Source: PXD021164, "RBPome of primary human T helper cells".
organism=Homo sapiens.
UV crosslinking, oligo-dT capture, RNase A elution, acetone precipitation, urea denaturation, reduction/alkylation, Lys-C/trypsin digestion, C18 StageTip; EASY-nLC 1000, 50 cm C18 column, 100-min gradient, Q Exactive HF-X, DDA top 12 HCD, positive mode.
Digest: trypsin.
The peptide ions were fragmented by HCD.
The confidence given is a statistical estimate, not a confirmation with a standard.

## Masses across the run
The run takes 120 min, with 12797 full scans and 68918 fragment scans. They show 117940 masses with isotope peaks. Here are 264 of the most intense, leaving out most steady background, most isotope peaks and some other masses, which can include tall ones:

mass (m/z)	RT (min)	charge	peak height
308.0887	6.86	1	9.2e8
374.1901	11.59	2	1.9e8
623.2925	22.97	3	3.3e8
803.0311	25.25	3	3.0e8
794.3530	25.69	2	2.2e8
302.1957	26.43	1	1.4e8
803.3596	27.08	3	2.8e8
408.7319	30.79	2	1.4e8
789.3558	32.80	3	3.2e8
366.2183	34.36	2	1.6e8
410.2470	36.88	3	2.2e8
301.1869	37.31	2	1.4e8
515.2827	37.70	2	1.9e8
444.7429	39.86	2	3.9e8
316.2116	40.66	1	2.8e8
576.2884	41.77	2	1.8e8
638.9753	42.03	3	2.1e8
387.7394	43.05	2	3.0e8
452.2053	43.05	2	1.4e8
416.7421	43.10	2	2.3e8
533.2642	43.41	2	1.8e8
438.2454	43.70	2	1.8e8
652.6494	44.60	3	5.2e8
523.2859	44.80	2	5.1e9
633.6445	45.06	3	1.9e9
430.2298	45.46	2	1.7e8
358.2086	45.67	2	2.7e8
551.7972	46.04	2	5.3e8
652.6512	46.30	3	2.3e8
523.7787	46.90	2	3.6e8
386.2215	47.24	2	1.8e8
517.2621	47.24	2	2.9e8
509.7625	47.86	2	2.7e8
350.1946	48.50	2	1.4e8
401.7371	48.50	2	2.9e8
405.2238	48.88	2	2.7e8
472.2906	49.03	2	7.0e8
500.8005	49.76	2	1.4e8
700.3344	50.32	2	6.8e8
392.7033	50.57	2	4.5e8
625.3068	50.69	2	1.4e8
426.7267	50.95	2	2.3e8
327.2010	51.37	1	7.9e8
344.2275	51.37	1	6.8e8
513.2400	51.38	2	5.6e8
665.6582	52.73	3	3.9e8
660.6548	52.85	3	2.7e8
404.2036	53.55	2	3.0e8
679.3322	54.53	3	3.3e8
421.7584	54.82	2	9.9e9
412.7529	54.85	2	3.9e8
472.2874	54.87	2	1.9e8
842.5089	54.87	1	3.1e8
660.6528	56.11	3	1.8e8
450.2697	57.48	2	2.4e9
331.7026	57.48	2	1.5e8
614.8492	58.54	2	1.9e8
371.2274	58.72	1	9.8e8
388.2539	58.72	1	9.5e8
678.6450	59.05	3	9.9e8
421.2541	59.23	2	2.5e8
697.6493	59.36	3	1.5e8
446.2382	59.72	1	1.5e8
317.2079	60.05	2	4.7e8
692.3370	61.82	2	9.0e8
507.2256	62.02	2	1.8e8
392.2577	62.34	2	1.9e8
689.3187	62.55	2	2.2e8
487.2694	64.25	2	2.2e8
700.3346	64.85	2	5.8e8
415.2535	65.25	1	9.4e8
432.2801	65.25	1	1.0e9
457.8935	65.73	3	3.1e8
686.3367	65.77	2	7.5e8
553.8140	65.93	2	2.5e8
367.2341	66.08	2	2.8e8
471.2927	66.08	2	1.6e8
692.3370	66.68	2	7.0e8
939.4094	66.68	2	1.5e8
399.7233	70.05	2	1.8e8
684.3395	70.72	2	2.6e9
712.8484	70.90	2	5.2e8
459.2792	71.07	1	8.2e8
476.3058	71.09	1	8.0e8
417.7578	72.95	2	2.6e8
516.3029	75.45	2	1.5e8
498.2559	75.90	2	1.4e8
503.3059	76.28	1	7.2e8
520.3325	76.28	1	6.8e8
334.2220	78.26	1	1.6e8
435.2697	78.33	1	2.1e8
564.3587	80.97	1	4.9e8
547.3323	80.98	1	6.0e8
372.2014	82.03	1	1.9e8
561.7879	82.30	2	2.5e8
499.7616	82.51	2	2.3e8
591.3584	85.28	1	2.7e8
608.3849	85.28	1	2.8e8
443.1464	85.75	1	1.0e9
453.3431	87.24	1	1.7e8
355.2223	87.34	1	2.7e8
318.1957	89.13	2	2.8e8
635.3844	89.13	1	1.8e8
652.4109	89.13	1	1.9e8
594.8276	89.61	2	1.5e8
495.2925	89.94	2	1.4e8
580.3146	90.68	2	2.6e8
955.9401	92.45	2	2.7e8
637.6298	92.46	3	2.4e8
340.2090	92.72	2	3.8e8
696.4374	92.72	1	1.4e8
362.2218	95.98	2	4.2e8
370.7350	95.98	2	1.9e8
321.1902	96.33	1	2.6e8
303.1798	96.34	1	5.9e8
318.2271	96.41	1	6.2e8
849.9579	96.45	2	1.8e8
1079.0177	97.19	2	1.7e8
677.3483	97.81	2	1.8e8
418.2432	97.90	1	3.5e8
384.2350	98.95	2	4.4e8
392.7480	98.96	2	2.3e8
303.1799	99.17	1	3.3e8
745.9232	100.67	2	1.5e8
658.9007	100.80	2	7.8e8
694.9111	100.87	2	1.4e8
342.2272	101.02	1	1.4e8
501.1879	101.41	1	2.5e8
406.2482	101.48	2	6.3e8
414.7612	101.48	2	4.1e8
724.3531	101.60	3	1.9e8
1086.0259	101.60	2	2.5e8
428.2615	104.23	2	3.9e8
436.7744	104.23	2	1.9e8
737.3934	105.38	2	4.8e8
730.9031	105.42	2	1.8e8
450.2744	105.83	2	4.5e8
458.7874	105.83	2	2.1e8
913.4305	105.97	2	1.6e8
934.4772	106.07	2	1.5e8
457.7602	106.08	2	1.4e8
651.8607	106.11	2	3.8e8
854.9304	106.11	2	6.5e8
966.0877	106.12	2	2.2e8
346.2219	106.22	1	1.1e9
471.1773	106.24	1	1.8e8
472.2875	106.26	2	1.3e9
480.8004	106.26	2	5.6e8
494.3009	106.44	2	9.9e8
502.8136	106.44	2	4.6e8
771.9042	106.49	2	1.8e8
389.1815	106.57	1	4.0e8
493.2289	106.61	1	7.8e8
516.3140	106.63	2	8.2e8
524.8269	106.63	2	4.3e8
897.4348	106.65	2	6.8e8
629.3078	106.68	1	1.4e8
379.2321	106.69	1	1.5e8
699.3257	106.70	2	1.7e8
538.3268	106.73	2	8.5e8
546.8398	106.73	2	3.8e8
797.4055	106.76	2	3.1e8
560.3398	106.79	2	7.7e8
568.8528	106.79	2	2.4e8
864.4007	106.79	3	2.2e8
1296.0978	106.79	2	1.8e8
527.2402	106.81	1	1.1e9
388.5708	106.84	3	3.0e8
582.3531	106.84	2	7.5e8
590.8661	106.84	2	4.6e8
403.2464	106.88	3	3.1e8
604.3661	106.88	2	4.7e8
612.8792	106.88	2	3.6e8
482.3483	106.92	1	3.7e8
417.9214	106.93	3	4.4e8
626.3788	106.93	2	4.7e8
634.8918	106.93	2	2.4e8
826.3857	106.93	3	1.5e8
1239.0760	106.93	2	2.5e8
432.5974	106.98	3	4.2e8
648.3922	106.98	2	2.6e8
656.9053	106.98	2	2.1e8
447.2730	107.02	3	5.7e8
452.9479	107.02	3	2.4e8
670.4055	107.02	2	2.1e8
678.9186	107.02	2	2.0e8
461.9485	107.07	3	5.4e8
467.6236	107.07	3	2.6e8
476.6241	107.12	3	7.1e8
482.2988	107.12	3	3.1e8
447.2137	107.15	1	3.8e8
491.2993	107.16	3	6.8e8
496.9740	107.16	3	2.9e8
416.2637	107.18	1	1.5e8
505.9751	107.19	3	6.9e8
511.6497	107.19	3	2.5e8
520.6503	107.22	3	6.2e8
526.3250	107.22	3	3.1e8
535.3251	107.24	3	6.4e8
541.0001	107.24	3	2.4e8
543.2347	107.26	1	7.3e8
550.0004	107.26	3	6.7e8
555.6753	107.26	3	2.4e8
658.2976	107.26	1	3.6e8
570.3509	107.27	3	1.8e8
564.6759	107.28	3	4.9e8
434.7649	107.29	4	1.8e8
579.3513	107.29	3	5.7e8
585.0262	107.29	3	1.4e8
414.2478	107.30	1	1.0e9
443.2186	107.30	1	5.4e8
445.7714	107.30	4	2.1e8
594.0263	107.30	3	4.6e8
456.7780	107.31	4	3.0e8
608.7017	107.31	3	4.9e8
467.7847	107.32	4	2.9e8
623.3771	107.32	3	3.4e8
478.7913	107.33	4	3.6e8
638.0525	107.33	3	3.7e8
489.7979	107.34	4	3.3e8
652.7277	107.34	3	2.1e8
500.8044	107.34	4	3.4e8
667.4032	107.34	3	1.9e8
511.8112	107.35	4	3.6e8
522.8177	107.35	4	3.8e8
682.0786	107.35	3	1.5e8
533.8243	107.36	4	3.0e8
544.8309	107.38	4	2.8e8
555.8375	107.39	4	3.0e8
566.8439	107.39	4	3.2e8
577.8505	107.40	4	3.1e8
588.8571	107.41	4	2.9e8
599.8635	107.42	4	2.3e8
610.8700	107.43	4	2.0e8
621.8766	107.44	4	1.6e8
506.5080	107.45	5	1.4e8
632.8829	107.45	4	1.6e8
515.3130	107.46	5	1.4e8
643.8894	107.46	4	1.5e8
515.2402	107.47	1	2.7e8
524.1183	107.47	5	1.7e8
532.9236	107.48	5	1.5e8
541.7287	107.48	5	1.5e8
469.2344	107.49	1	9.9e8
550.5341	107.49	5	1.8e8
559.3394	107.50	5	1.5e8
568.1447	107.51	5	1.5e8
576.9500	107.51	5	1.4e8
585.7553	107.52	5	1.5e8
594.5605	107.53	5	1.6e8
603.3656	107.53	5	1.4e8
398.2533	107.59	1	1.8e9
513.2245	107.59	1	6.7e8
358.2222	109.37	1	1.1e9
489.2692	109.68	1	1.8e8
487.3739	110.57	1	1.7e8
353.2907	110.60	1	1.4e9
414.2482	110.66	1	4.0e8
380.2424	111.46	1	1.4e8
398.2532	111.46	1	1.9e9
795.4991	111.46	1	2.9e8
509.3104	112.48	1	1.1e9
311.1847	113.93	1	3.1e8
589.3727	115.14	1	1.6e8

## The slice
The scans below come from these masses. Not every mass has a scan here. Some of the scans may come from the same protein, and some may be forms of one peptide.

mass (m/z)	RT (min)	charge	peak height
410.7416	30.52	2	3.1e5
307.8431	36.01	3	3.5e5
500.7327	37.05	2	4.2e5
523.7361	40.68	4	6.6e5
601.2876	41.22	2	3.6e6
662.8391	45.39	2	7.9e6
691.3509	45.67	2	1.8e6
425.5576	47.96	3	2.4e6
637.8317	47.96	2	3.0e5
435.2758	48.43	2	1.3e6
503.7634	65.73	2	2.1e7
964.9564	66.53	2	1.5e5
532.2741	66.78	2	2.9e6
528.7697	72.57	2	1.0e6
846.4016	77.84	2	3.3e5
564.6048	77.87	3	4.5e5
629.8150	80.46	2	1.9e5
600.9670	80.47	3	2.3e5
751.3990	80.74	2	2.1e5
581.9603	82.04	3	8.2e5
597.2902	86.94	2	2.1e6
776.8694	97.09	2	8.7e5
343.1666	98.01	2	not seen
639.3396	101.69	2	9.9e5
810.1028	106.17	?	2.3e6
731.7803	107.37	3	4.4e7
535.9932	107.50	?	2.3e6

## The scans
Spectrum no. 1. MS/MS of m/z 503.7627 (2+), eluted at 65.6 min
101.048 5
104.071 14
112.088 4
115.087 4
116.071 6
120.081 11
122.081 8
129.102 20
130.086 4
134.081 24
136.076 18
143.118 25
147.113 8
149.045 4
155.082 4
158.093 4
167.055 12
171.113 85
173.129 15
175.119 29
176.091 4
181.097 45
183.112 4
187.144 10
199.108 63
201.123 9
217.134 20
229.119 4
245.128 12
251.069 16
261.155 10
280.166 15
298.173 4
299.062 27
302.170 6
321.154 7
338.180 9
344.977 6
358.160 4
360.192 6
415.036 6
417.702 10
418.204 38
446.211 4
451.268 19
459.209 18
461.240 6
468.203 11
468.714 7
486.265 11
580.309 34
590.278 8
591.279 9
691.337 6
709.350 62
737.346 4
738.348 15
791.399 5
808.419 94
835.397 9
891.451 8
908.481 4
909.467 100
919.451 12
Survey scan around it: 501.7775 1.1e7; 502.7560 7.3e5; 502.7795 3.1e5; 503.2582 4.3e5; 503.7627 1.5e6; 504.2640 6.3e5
Annotated peaks: 112.088 [imm(R-NH3)], 136.076 [imm(Y)], 158.093 [y1-NH3], 171.113 [a2], 173.129 [int. TV-CO], 175.119 [y1], 181.097 [b2-H2O], 183.112 [int. TV-H2O], 199.108 [b2], 201.123 [int. TV], 229.119 [int. VE], 280.166 [b3-H2O], 298.173 [b3], 321.154 [y2-NH3], 338.180 [y2], 358.160 [int. VEE], 451.268 [y3], 459.209 [int. TVEE], 580.309 [y4], 691.337 [y5-H2O], 709.350 [y5], 791.399 [y6-NH3], 808.419 [y6], 891.451 [y7-H2O], 909.467 [y7]
Assignment: PTVEELYR (high)

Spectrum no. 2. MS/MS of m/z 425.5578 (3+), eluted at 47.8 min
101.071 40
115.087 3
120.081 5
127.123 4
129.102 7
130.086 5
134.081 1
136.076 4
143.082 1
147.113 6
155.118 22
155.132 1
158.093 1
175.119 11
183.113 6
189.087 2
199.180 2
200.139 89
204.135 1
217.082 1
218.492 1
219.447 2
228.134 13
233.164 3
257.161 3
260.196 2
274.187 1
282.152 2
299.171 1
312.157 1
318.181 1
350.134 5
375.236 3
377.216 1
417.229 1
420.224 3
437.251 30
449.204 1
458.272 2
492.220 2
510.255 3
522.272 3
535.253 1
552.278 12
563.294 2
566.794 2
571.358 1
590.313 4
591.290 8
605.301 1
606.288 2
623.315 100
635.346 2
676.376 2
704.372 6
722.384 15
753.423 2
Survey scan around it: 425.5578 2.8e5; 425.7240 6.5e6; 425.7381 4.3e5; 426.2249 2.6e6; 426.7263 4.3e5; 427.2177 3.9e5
Annotated peaks: 115.087 [a2], 129.102 [y1-H2O], 130.086 [y1-NH3], 143.082 [b2], 147.113 [y1], 510.255 [y8++], 566.794 [y9++]
Assignment: AALSEEELERK (fairly high)

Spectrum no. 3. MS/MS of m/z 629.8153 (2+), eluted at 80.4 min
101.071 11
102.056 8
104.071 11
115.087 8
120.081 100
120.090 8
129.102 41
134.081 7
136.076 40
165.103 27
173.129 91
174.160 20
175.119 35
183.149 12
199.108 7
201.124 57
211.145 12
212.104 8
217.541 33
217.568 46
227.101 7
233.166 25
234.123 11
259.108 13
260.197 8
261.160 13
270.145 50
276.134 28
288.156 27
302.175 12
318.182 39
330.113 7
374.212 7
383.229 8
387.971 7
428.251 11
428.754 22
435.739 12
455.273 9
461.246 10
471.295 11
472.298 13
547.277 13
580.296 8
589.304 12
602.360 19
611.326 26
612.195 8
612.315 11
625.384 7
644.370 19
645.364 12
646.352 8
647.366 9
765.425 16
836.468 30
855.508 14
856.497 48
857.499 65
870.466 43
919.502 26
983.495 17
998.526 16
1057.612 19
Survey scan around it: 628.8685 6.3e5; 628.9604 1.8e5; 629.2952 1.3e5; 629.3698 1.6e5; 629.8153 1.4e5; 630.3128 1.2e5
Annotated peaks: 101.071 [imm(Q)], 120.081 [imm(F)], 136.076 [imm(Y)], 175.119 [y1], 259.108 [b2-NH3], 276.134 [b2], 374.212 [y6-H2O++], 428.251 [int. SNLL], 547.277 [y9-H2O++], 602.360 [y5], 765.425 [y6], 836.468 [y7], 919.502 [y8-CH4SO], 983.495 [y8]
Assignment: FQM(+15.99)AYSNLLR (medium)

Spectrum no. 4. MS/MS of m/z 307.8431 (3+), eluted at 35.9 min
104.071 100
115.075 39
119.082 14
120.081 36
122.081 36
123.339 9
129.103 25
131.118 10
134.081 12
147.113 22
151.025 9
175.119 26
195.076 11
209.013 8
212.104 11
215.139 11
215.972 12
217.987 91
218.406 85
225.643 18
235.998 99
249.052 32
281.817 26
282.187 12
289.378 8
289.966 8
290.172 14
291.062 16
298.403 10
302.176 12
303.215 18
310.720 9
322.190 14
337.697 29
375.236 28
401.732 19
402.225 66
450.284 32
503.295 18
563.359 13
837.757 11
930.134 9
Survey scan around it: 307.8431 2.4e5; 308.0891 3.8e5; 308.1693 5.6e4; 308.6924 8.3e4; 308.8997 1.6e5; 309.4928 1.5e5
Annotated peaks: 120.081 [imm(F)], 129.103 [y1-H2O], 147.113 [y1], 212.104 [b2-H2O], 225.643 [y3++], 282.187 [y4++], 303.215 [y2], 337.697 [y5-H2O++], 401.732 [y6-H2O++], 402.225 [y6-NH3++], 450.284 [y3], 563.359 [y4]
Assignment: TQELFRK (fairly high)

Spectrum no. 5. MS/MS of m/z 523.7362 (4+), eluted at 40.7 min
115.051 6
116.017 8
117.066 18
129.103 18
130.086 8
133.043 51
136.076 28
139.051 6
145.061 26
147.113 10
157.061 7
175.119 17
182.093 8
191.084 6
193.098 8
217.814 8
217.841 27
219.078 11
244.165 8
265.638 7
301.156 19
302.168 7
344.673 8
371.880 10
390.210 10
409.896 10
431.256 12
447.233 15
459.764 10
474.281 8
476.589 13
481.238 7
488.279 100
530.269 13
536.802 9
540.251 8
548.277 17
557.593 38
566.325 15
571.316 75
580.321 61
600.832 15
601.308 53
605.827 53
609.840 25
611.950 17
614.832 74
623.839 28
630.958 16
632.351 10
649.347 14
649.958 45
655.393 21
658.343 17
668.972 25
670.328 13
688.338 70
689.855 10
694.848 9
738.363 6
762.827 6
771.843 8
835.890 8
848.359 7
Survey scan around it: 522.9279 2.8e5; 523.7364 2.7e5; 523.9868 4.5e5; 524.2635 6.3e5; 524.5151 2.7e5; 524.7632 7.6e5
Annotated peaks: none
Assignment: not identified

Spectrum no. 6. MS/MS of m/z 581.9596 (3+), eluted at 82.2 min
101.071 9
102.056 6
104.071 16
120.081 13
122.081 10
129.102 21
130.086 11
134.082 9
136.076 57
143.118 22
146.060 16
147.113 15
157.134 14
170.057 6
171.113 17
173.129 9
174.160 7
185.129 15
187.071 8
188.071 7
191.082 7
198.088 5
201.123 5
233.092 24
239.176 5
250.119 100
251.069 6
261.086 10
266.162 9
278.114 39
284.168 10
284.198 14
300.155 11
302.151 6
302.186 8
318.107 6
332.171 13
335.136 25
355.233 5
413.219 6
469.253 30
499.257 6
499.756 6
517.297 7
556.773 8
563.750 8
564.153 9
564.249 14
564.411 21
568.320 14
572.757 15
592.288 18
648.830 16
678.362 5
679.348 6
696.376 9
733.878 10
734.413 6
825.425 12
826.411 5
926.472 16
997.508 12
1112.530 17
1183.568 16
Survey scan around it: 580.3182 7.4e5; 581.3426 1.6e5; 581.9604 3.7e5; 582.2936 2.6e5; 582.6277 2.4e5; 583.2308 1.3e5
Annotated peaks: 101.071 [imm(Q)], 102.056 [imm(E)], 129.102 [y1-H2O], 130.086 [y1-NH3], 136.076 [imm(Y)], 143.118 [int. GI-CO], 147.113 [y1], 157.134 [int. LA-CO], 171.113 [int. GI], 185.129 [int. LA], 187.071 [int. AD], 250.119 [a2], 261.086 [b2-NH3], 266.162 [y2-H2O], 278.114 [b2], 284.168 [y2], 284.198 [int. GIL], 300.155 [int. LAD], 318.107 [b3-NH3], 335.136 [b3], 355.233 [int. GILA], 413.219 [y7++], 469.253 [y4], 499.257 [y9++], 499.756 [y9++ M+1], 556.773 [y10++], 568.320 [y5], 592.288 [y11++], 648.830 [y12++], 679.348 [y6-NH3], 696.376 [y6], 733.878 [y14++], 825.425 [y7], 926.472 [y8], 997.508 [y9], 1112.530 [y10], 1183.568 [y11]
Assignment: NYGILADATEQVGQHK (high)

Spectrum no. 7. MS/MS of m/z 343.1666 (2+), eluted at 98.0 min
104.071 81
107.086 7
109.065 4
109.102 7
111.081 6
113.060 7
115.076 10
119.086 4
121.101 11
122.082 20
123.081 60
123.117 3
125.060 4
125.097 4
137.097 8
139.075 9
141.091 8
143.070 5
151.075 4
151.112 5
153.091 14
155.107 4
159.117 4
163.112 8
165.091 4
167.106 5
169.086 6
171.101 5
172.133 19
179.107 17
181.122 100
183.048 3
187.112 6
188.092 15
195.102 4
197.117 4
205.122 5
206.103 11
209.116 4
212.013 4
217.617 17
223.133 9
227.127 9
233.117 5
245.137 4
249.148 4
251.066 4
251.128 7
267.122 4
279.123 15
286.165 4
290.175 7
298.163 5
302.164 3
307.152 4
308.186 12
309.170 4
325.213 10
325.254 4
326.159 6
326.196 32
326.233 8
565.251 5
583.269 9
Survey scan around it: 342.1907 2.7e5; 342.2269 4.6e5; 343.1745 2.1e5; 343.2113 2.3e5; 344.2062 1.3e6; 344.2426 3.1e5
Annotated peaks: none
Assignment: no reliable match

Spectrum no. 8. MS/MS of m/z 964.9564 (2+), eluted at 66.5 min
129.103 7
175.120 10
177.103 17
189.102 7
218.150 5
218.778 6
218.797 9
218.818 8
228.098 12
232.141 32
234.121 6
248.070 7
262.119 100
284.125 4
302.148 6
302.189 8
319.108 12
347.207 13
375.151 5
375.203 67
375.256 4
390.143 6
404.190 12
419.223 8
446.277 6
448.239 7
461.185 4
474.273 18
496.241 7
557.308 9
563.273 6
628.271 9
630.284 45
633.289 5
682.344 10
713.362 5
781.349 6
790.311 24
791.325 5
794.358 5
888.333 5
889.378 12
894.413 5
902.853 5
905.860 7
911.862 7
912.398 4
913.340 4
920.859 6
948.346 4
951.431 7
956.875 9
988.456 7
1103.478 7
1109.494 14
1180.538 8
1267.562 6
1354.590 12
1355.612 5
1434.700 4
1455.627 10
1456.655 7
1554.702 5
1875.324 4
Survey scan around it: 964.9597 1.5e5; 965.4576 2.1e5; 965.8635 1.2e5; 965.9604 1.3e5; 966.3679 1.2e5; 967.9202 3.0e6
Annotated peaks: 129.103 [y1-H2O], 177.103 [a1], 218.150 [y2], 234.121 [a2], 262.119 [b2], 347.207 [a3], 375.203 [b3], 446.277 [a4], 448.239 [y4], 474.273 [b4], 557.308 [b5-H2O], 563.273 [y5], 894.413 [y8], 951.431 [y9], 1109.494 [y11], 1180.538 [y12], 1267.562 [y13], 1354.590 [y14], 1455.627 [y15], 1554.702 [y16]
Assignment: (+57.02)-FGIVTSSAGTGTTEDTEAK (medium)

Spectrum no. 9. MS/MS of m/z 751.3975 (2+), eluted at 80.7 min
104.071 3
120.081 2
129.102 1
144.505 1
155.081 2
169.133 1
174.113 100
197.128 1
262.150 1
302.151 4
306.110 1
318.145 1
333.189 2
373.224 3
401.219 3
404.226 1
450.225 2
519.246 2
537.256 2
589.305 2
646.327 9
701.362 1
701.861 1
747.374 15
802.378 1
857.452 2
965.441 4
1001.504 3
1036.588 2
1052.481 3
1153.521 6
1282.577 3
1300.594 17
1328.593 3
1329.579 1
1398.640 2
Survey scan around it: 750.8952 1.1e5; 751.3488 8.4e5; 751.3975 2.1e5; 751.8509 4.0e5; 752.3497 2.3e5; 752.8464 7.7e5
Annotated peaks: 120.081 [imm(F)], 129.102 [y1-H2O], 169.133 [a2], 197.128 [b2], 373.224 [a4], 401.219 [b4], 701.362 [y14++], 701.861 [y14++ M+1], 857.452 [y8], 1001.504 [y10]
Assignment: VPGFVGSPLAAM(+15.99)NPK picked at isotope +1 (medium)

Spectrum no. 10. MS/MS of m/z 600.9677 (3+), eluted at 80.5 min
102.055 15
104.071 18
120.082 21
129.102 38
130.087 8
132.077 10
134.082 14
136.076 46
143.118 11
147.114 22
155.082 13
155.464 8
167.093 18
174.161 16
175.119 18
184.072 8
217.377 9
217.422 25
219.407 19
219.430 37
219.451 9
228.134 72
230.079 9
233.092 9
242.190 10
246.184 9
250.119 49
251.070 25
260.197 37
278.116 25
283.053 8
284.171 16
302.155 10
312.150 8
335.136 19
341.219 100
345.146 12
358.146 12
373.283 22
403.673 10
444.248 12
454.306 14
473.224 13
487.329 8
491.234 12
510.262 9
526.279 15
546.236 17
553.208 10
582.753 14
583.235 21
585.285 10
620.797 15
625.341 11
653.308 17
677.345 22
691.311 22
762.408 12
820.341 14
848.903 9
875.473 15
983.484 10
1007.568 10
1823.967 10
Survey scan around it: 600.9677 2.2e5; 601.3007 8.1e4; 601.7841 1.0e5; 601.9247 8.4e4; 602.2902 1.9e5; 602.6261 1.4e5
Annotated peaks: 102.055 [imm(E)], 129.102 [y1-H2O], 130.087 [y1-NH3], 136.076 [imm(Y)], 147.114 [y1], 250.119 [a2], 278.116 [b2], 335.136 [b3], 526.279 [y4], 585.285 [y10++], 620.797 [y11++], 625.341 [y5], 677.345 [y12++], 762.408 [y14++], 983.484 [y8]
Assignment: NYGILADATEQVGQH(+57.02)K (very low)

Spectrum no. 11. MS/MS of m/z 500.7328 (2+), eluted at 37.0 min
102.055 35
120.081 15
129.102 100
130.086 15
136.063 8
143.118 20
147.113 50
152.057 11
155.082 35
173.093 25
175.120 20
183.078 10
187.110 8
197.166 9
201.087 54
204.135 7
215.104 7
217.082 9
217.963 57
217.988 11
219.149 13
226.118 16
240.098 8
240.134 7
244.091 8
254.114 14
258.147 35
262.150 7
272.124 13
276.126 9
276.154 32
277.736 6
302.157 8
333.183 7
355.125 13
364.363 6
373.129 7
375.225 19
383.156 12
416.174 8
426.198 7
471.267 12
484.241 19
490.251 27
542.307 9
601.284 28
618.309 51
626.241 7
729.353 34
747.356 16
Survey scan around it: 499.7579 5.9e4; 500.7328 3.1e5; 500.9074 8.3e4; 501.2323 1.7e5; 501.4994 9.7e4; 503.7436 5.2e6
Annotated peaks: 102.055 [a1], 129.102 [y1-H2O], 130.086 [y1-NH3], 147.113 [y1], 173.093 [a2], 183.078 [b2-H2O], 187.110 [int. DV-CO], 201.087 [b2], 215.104 [int. DV], 240.098 [int. E(-18.01)Q], 244.091 [int. QD], 254.114 [b3-H2O], 258.147 [y2-H2O], 272.124 [b3], 276.154 [y2], 355.125 [int. E(-18.01)QD], 375.225 [y3], 383.156 [b4], 490.251 [y4], 601.284 [y5-NH3], 618.309 [y5], 626.241 [b6]
Assignment: EAAE(-18.01)QDVEK (fairly high)

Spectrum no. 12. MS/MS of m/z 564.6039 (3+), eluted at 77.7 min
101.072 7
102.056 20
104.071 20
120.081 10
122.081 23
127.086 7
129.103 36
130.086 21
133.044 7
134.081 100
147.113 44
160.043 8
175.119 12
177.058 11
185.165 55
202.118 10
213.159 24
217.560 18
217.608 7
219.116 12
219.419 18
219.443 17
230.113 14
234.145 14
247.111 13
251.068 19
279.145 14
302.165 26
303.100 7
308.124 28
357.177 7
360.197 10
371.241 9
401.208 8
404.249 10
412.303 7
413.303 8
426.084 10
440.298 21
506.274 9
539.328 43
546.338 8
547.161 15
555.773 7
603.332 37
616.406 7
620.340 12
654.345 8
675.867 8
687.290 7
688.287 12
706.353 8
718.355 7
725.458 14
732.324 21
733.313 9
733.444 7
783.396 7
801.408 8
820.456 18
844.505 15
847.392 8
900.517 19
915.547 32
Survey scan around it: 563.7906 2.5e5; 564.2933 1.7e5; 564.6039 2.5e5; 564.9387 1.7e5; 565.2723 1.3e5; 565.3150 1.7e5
Annotated peaks: 102.056 [imm(E)], 175.119 [y1], 219.116 [a2], 247.111 [b2], 302.165 [y5++], 360.197 [b3], 371.241 [y3-CH4SO], 506.274 [y4], 539.328 [y5-CH4SO], 603.332 [y5], 718.355 [y6], 732.324 [b6], 783.396 [y7-CH4SO], 847.392 [y7]
Assignment: M(+15.99)VIENELEDPAIM(+15.99)R (fairly high)

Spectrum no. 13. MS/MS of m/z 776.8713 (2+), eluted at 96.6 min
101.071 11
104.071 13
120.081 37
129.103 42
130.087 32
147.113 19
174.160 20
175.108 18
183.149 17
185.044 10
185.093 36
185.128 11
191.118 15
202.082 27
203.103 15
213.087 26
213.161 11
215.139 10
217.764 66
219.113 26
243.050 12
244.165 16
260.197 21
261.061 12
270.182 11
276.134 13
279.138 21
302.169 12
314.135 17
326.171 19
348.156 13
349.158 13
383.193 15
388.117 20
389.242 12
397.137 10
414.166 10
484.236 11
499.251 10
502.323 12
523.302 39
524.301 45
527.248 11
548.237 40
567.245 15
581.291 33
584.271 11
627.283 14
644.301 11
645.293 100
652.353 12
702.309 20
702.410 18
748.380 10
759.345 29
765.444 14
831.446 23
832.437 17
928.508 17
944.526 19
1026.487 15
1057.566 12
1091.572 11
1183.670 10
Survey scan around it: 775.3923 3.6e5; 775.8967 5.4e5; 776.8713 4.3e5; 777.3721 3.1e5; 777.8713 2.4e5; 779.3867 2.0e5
Annotated peaks: 129.103 [y1-H2O], 130.087 [y1-NH3], 147.113 [y1], 175.108 [a2], 185.093 [b2-H2O], 203.103 [b2], 260.197 [y2], 314.135 [b3-H2O], 389.242 [y3], 502.323 [y4], 702.410 [y6], 831.446 [y7], 944.526 [y8], 1091.572 [y9]
Assignment: TTEEM(+15.99)LEAELELK picked at isotope +1 (fairly high)

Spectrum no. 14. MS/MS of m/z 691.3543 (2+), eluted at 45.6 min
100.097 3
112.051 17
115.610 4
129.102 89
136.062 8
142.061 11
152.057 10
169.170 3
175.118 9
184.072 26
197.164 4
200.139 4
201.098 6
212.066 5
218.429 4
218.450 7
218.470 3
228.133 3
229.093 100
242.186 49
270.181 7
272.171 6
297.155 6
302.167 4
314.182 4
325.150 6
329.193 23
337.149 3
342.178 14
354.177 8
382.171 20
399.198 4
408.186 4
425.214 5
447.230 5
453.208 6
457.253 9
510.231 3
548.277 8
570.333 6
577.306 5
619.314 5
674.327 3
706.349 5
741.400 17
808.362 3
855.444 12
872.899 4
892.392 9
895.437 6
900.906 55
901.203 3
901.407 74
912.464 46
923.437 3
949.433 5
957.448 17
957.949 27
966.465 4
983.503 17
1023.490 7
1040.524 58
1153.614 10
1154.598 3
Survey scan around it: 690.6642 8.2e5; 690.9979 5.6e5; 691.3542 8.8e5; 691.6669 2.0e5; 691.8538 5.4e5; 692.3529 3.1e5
Annotated peaks: none
Assignment: unidentified

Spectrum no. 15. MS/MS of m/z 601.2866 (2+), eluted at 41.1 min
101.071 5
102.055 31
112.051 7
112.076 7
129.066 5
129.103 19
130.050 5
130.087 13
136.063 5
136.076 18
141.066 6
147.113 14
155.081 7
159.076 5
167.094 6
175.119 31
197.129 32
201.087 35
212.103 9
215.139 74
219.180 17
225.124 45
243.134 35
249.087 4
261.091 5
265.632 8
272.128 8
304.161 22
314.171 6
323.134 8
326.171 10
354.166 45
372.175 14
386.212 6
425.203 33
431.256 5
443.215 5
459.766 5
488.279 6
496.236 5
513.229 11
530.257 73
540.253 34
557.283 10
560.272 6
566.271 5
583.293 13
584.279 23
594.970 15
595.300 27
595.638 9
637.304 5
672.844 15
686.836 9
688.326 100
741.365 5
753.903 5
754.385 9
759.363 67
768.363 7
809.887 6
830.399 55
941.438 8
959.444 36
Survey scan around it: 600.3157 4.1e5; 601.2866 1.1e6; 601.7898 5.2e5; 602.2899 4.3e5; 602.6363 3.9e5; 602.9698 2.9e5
Annotated peaks: 102.055 [a1], 141.066 [int. AS-H2O], 159.076 [int. AS], 175.119 [y1], 201.087 [int. EA], 215.139 [a2], 225.124 [b2-H2O], 243.134 [b2], 304.161 [y2], 314.171 [int. LEA], 354.166 [b3-H2O], 372.175 [b3], 425.203 [b4-H2O], 443.215 [b4], 496.236 [b5-H2O], 513.229 [y4-NH3], 530.257 [y4], 688.326 [y6], 759.363 [y7], 830.399 [y8], 941.438 [y9-H2O], 959.444 [y9]
Assignment: ELEAASAPEER (high)

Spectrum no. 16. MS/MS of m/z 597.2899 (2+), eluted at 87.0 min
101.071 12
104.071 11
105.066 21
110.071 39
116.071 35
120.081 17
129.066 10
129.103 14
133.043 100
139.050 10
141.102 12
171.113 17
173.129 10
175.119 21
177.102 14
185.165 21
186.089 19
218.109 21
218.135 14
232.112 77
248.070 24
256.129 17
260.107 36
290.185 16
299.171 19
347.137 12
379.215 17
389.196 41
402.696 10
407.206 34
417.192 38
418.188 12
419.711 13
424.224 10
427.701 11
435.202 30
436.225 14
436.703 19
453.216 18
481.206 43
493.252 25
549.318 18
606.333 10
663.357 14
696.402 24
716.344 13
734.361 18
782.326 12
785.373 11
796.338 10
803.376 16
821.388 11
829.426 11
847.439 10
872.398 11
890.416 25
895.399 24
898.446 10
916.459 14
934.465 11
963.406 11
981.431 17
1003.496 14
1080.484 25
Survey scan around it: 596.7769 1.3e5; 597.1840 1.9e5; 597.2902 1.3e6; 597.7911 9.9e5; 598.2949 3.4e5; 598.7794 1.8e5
Annotated peaks: 101.071 [a1], 175.119 [y1], 232.112 [a2], 260.107 [b2], 417.192 [y3-H2O], 435.202 [y3], 436.703 [b7-H2O++], 803.376 [y6-H2O], 821.388 [y6], 872.398 [b7-H2O], 890.416 [b7], 916.459 [y7-H2O], 934.465 [y7]
Assignment: QMIEEKMER (low)

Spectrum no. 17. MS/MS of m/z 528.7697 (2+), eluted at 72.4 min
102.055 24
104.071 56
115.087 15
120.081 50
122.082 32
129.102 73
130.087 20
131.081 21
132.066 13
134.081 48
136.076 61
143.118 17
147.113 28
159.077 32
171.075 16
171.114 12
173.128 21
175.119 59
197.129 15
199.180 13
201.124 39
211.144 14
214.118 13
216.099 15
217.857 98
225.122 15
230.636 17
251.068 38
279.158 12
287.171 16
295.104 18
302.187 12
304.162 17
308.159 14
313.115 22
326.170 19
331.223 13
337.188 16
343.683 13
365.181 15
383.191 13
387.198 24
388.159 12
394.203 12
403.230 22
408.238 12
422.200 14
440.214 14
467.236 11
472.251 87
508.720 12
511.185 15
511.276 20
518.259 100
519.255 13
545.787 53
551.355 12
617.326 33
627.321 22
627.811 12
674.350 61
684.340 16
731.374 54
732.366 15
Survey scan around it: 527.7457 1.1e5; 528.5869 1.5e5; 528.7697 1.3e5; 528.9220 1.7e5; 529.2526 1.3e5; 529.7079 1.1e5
Annotated peaks: 102.055 [imm(E)], 175.119 [y1], 197.129 [a2], 214.118 [int. GGV], 216.099 [int. TGG], 225.122 [b2], 304.162 [y2], 308.159 [b3-H2O], 326.170 [b3], 365.181 [b4-H2O], 383.191 [b4], 403.230 [y3], 422.200 [b5-H2O], 440.214 [b5], 518.259 [y4], 617.326 [y5], 674.350 [y6], 731.374 [y7]
Assignment: (-17.03)-QLTGGVDVER (high)

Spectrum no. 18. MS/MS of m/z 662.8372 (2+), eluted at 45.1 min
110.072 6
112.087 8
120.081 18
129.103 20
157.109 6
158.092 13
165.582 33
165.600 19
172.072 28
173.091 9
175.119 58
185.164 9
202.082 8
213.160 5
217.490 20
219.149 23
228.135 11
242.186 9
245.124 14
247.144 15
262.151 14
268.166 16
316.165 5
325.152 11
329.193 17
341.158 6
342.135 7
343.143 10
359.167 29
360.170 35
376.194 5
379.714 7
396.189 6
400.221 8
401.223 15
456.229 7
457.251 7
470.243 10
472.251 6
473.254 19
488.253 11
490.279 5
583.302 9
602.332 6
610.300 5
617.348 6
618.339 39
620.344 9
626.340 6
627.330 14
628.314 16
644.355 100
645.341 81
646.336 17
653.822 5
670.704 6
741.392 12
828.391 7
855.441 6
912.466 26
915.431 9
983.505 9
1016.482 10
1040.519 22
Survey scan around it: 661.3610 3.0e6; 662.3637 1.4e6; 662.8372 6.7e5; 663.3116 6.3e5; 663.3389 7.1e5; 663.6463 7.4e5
Annotated peaks: 112.087 [imm(R-NH3)], 157.109 [y1-H2O], 158.092 [y1-NH3], 172.072 [b2], 175.119 [y1], 325.152 [b4-NH3], 329.193 [y3], 396.189 [b5-NH3], 457.251 [y4], 741.392 [y7], 855.441 [y8], 912.466 [y9], 983.505 [y10], 1040.519 [y11]
Assignment: GNLGAGNGNLQGPR (high)

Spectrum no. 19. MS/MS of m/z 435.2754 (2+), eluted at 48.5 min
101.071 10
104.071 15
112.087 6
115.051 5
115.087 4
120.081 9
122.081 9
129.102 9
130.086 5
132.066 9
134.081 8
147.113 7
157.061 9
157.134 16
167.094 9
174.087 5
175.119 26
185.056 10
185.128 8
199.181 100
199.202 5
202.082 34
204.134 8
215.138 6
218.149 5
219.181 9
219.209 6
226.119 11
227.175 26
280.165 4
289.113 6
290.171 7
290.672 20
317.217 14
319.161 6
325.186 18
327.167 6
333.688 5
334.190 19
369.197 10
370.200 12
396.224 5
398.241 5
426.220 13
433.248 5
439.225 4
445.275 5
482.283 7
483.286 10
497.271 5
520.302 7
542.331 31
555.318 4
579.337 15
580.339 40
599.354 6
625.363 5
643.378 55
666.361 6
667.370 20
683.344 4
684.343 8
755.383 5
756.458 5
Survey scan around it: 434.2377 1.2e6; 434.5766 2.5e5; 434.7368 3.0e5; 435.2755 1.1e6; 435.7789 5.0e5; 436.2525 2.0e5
Annotated peaks: 101.071 [imm(Q)], 129.102 [y1-H2O], 130.086 [y1-NH3], 147.113 [y1], 199.181 [a2], 218.149 [y2], 227.175 [b2], 317.217 [y3], 325.186 [int. PQV], 327.167 [int. TPQ], 396.224 [int. PQVA], 445.275 [y4], 542.331 [y5], 625.363 [y6-H2O], 643.378 [y6], 756.458 [y7]
Assignment: LITPQVAK (high)

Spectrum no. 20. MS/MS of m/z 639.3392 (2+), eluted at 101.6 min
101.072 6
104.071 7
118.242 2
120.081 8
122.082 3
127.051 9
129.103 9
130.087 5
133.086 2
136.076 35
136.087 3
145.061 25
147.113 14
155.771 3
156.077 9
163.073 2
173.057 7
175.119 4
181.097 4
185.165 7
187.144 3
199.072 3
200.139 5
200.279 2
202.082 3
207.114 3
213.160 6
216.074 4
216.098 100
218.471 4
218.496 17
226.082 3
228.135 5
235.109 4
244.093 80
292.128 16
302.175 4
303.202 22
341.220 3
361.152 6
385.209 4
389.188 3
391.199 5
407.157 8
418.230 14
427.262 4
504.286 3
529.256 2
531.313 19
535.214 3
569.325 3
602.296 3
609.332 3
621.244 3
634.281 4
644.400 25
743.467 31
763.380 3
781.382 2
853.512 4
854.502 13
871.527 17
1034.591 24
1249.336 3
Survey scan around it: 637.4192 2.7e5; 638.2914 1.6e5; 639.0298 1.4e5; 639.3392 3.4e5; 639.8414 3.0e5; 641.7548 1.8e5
Annotated peaks: 101.072 [imm(Q)], 129.103 [y1-H2O], 130.087 [y1-NH3], 136.076 [imm(Y)], 145.061 [a1], 147.113 [y1], 173.057 [b1], 185.165 [int. VI-CO], 200.139 [int. QV-CO], 207.114 [int. AY-CO], 213.160 [int. VI], 216.098 [a2], 226.082 [b2-H2O], 228.135 [int. QV], 235.109 [int. AY], 244.093 [b2], 292.128 [int. YQ], 303.202 [y3], 341.220 [int. QVI], 385.209 [int. LDGV], 391.199 [int. YQV], 407.157 [b3], 418.230 [y4], 427.262 [y8-H2O++], 504.286 [int. YQVI], 531.313 [y5], 535.214 [b4], 634.281 [b5], 644.400 [y6], 743.467 [y7], 853.512 [y8-H2O], 854.502 [y8-NH3], 871.527 [y8], 1034.591 [y9]
Assignment: (+57.02)-DAYQVILDGVK (medium) or D(+57.02)AYQVILDGVK (very low)

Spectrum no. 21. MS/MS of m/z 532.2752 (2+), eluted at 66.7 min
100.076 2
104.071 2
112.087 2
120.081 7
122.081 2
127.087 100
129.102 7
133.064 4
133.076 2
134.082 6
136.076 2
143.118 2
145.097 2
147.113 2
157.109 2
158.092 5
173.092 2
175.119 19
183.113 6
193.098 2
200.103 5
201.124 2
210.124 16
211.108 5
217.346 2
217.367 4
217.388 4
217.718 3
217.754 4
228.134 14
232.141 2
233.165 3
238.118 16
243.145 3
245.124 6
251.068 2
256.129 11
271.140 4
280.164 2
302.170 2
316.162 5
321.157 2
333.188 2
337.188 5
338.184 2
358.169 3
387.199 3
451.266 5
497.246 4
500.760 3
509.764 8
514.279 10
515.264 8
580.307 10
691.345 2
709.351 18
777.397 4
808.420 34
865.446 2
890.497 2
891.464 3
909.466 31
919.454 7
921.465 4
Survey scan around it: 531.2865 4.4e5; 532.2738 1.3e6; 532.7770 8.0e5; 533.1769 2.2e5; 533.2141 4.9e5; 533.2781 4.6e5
Relative to scan 1, this peptide measures about 57.03 Da heavier. The peaks in common include scan 1's y1, y2, y3, y4, y5, y6 and y7. Moved by the same mass: that scan's b2 to 256.129.
Annotated peaks: 112.087 [imm(R-NH3)], 127.087 [a1], 136.076 [imm(Y)], 157.109 [y1-H2O], 158.092 [y1-NH3], 175.119 [y1], 183.113 [int. TV-H2O], 201.124 [int. TV], 228.134 [a2], 238.118 [b2-H2O], 256.129 [b2], 321.157 [y2-NH3], 337.188 [b3-H2O], 338.184 [y2], 451.266 [y3], 580.307 [y4], 691.345 [y5-H2O], 709.351 [y5], 808.420 [y6], 891.464 [y7-H2O], 909.466 [y7]
Assignment: (+57.02)-PTVEELYR (fairly high)

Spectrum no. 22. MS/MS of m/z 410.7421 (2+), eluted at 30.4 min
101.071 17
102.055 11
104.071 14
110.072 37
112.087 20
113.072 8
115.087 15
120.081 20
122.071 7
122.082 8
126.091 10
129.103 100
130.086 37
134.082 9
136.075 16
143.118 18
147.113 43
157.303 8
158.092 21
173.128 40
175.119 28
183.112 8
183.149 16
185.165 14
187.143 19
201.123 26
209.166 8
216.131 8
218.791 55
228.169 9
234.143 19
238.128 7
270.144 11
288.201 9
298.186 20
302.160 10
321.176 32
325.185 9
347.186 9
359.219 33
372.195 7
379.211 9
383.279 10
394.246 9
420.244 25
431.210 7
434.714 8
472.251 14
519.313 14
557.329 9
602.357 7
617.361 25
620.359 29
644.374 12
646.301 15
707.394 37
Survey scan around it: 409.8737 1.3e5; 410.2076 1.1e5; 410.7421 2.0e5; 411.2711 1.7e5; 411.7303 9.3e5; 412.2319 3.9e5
Annotated peaks: 129.103 [y1-H2O], 130.086 [y1-NH3], 147.113 [y1], 173.128 [a2], 183.112 [b2-H2O], 201.123 [b2], 216.131 [y2-H2O], 234.143 [y2], 321.176 [y3], 420.244 [y4], 519.313 [y5], 620.359 [y6], 707.394 [y7]
Assignment: ISTVVSSK (high)

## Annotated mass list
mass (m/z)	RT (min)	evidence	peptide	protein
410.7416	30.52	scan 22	ISTVVSSK	SRP14
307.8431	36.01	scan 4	TQELFRK	EIF4G3
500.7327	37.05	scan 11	EAAE(-18.01)QDVEK	RPL13
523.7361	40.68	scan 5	not assigned	-
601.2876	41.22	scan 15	ELEAASAPEER	EIF4G3
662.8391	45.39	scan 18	GNLGAGNGNLQGPR	MATR3
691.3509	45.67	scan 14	not assigned	-
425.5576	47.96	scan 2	AALSEEELERK	EIF4G3
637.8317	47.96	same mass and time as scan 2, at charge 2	AALSEEELERK	EIF4G3
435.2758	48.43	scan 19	LITPQVAK	PATL1
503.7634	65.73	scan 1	PTVEELYR	API5
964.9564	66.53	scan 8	(+57.02)-FGIVTSSAGTGTTEDTEAK (uncertain)	SARNP, if the peptide is right
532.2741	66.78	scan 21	(+57.02)-PTVEELYR	API5
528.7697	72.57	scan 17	(-17.03)-QLTGGVDVER	EIF4G3
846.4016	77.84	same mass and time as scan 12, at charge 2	M(+15.99)VIENELEDPAIM(+15.99)R	PATL1
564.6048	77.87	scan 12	M(+15.99)VIENELEDPAIM(+15.99)R	PATL1
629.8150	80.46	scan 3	FQM(+15.99)AYSNLLR (uncertain)	SRP14, if the peptide is right
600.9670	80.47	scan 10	NYGILADATEQVGQH(+57.02)K (only a guess)	API5, if the peptide is right
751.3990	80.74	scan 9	VPGFVGSPLAAM(+15.99)NPK picked at isotope +1 (uncertain)	PATL1, if the peptide is right
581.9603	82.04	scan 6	NYGILADATEQVGQHK	API5
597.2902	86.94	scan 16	QMIEEKMER (uncertain)	-
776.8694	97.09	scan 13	TTEEM(+15.99)LEAELELK picked at isotope +1	EIF4G3
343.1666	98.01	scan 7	not assigned	-
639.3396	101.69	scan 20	(+57.02)-DAYQVILDGVK (site uncertain)	API5
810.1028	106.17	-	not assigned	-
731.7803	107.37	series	likely an ethoxylated polymer, in a series with steps of C2H4O	-
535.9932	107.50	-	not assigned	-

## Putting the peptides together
- Scans 1, 6, 20 and 21: 3 peptides of Apoptosis inhibitor 5 (API5, Q9BZZ5). These scans cover residues 2-36 of its 524 residues. Scan 10 may belong here too.
- Scans 2, 4, 13, 15 and 17: 5 peptides of Eukaryotic translation initiation factor 4 gamma 3 (EIF4G3, O43432). These scans cover residues 518-530, 751-757, 861-871, 1179-1188 and 1215-1225 of its 1585 residues.
- Scans 12 and 19: 2 peptides of Protein PAT1 homolog 1 (PATL1, Q86TB9). These scans cover residues 93-106 and 461-468 of its 770 residues. Scan 9 may belong here too.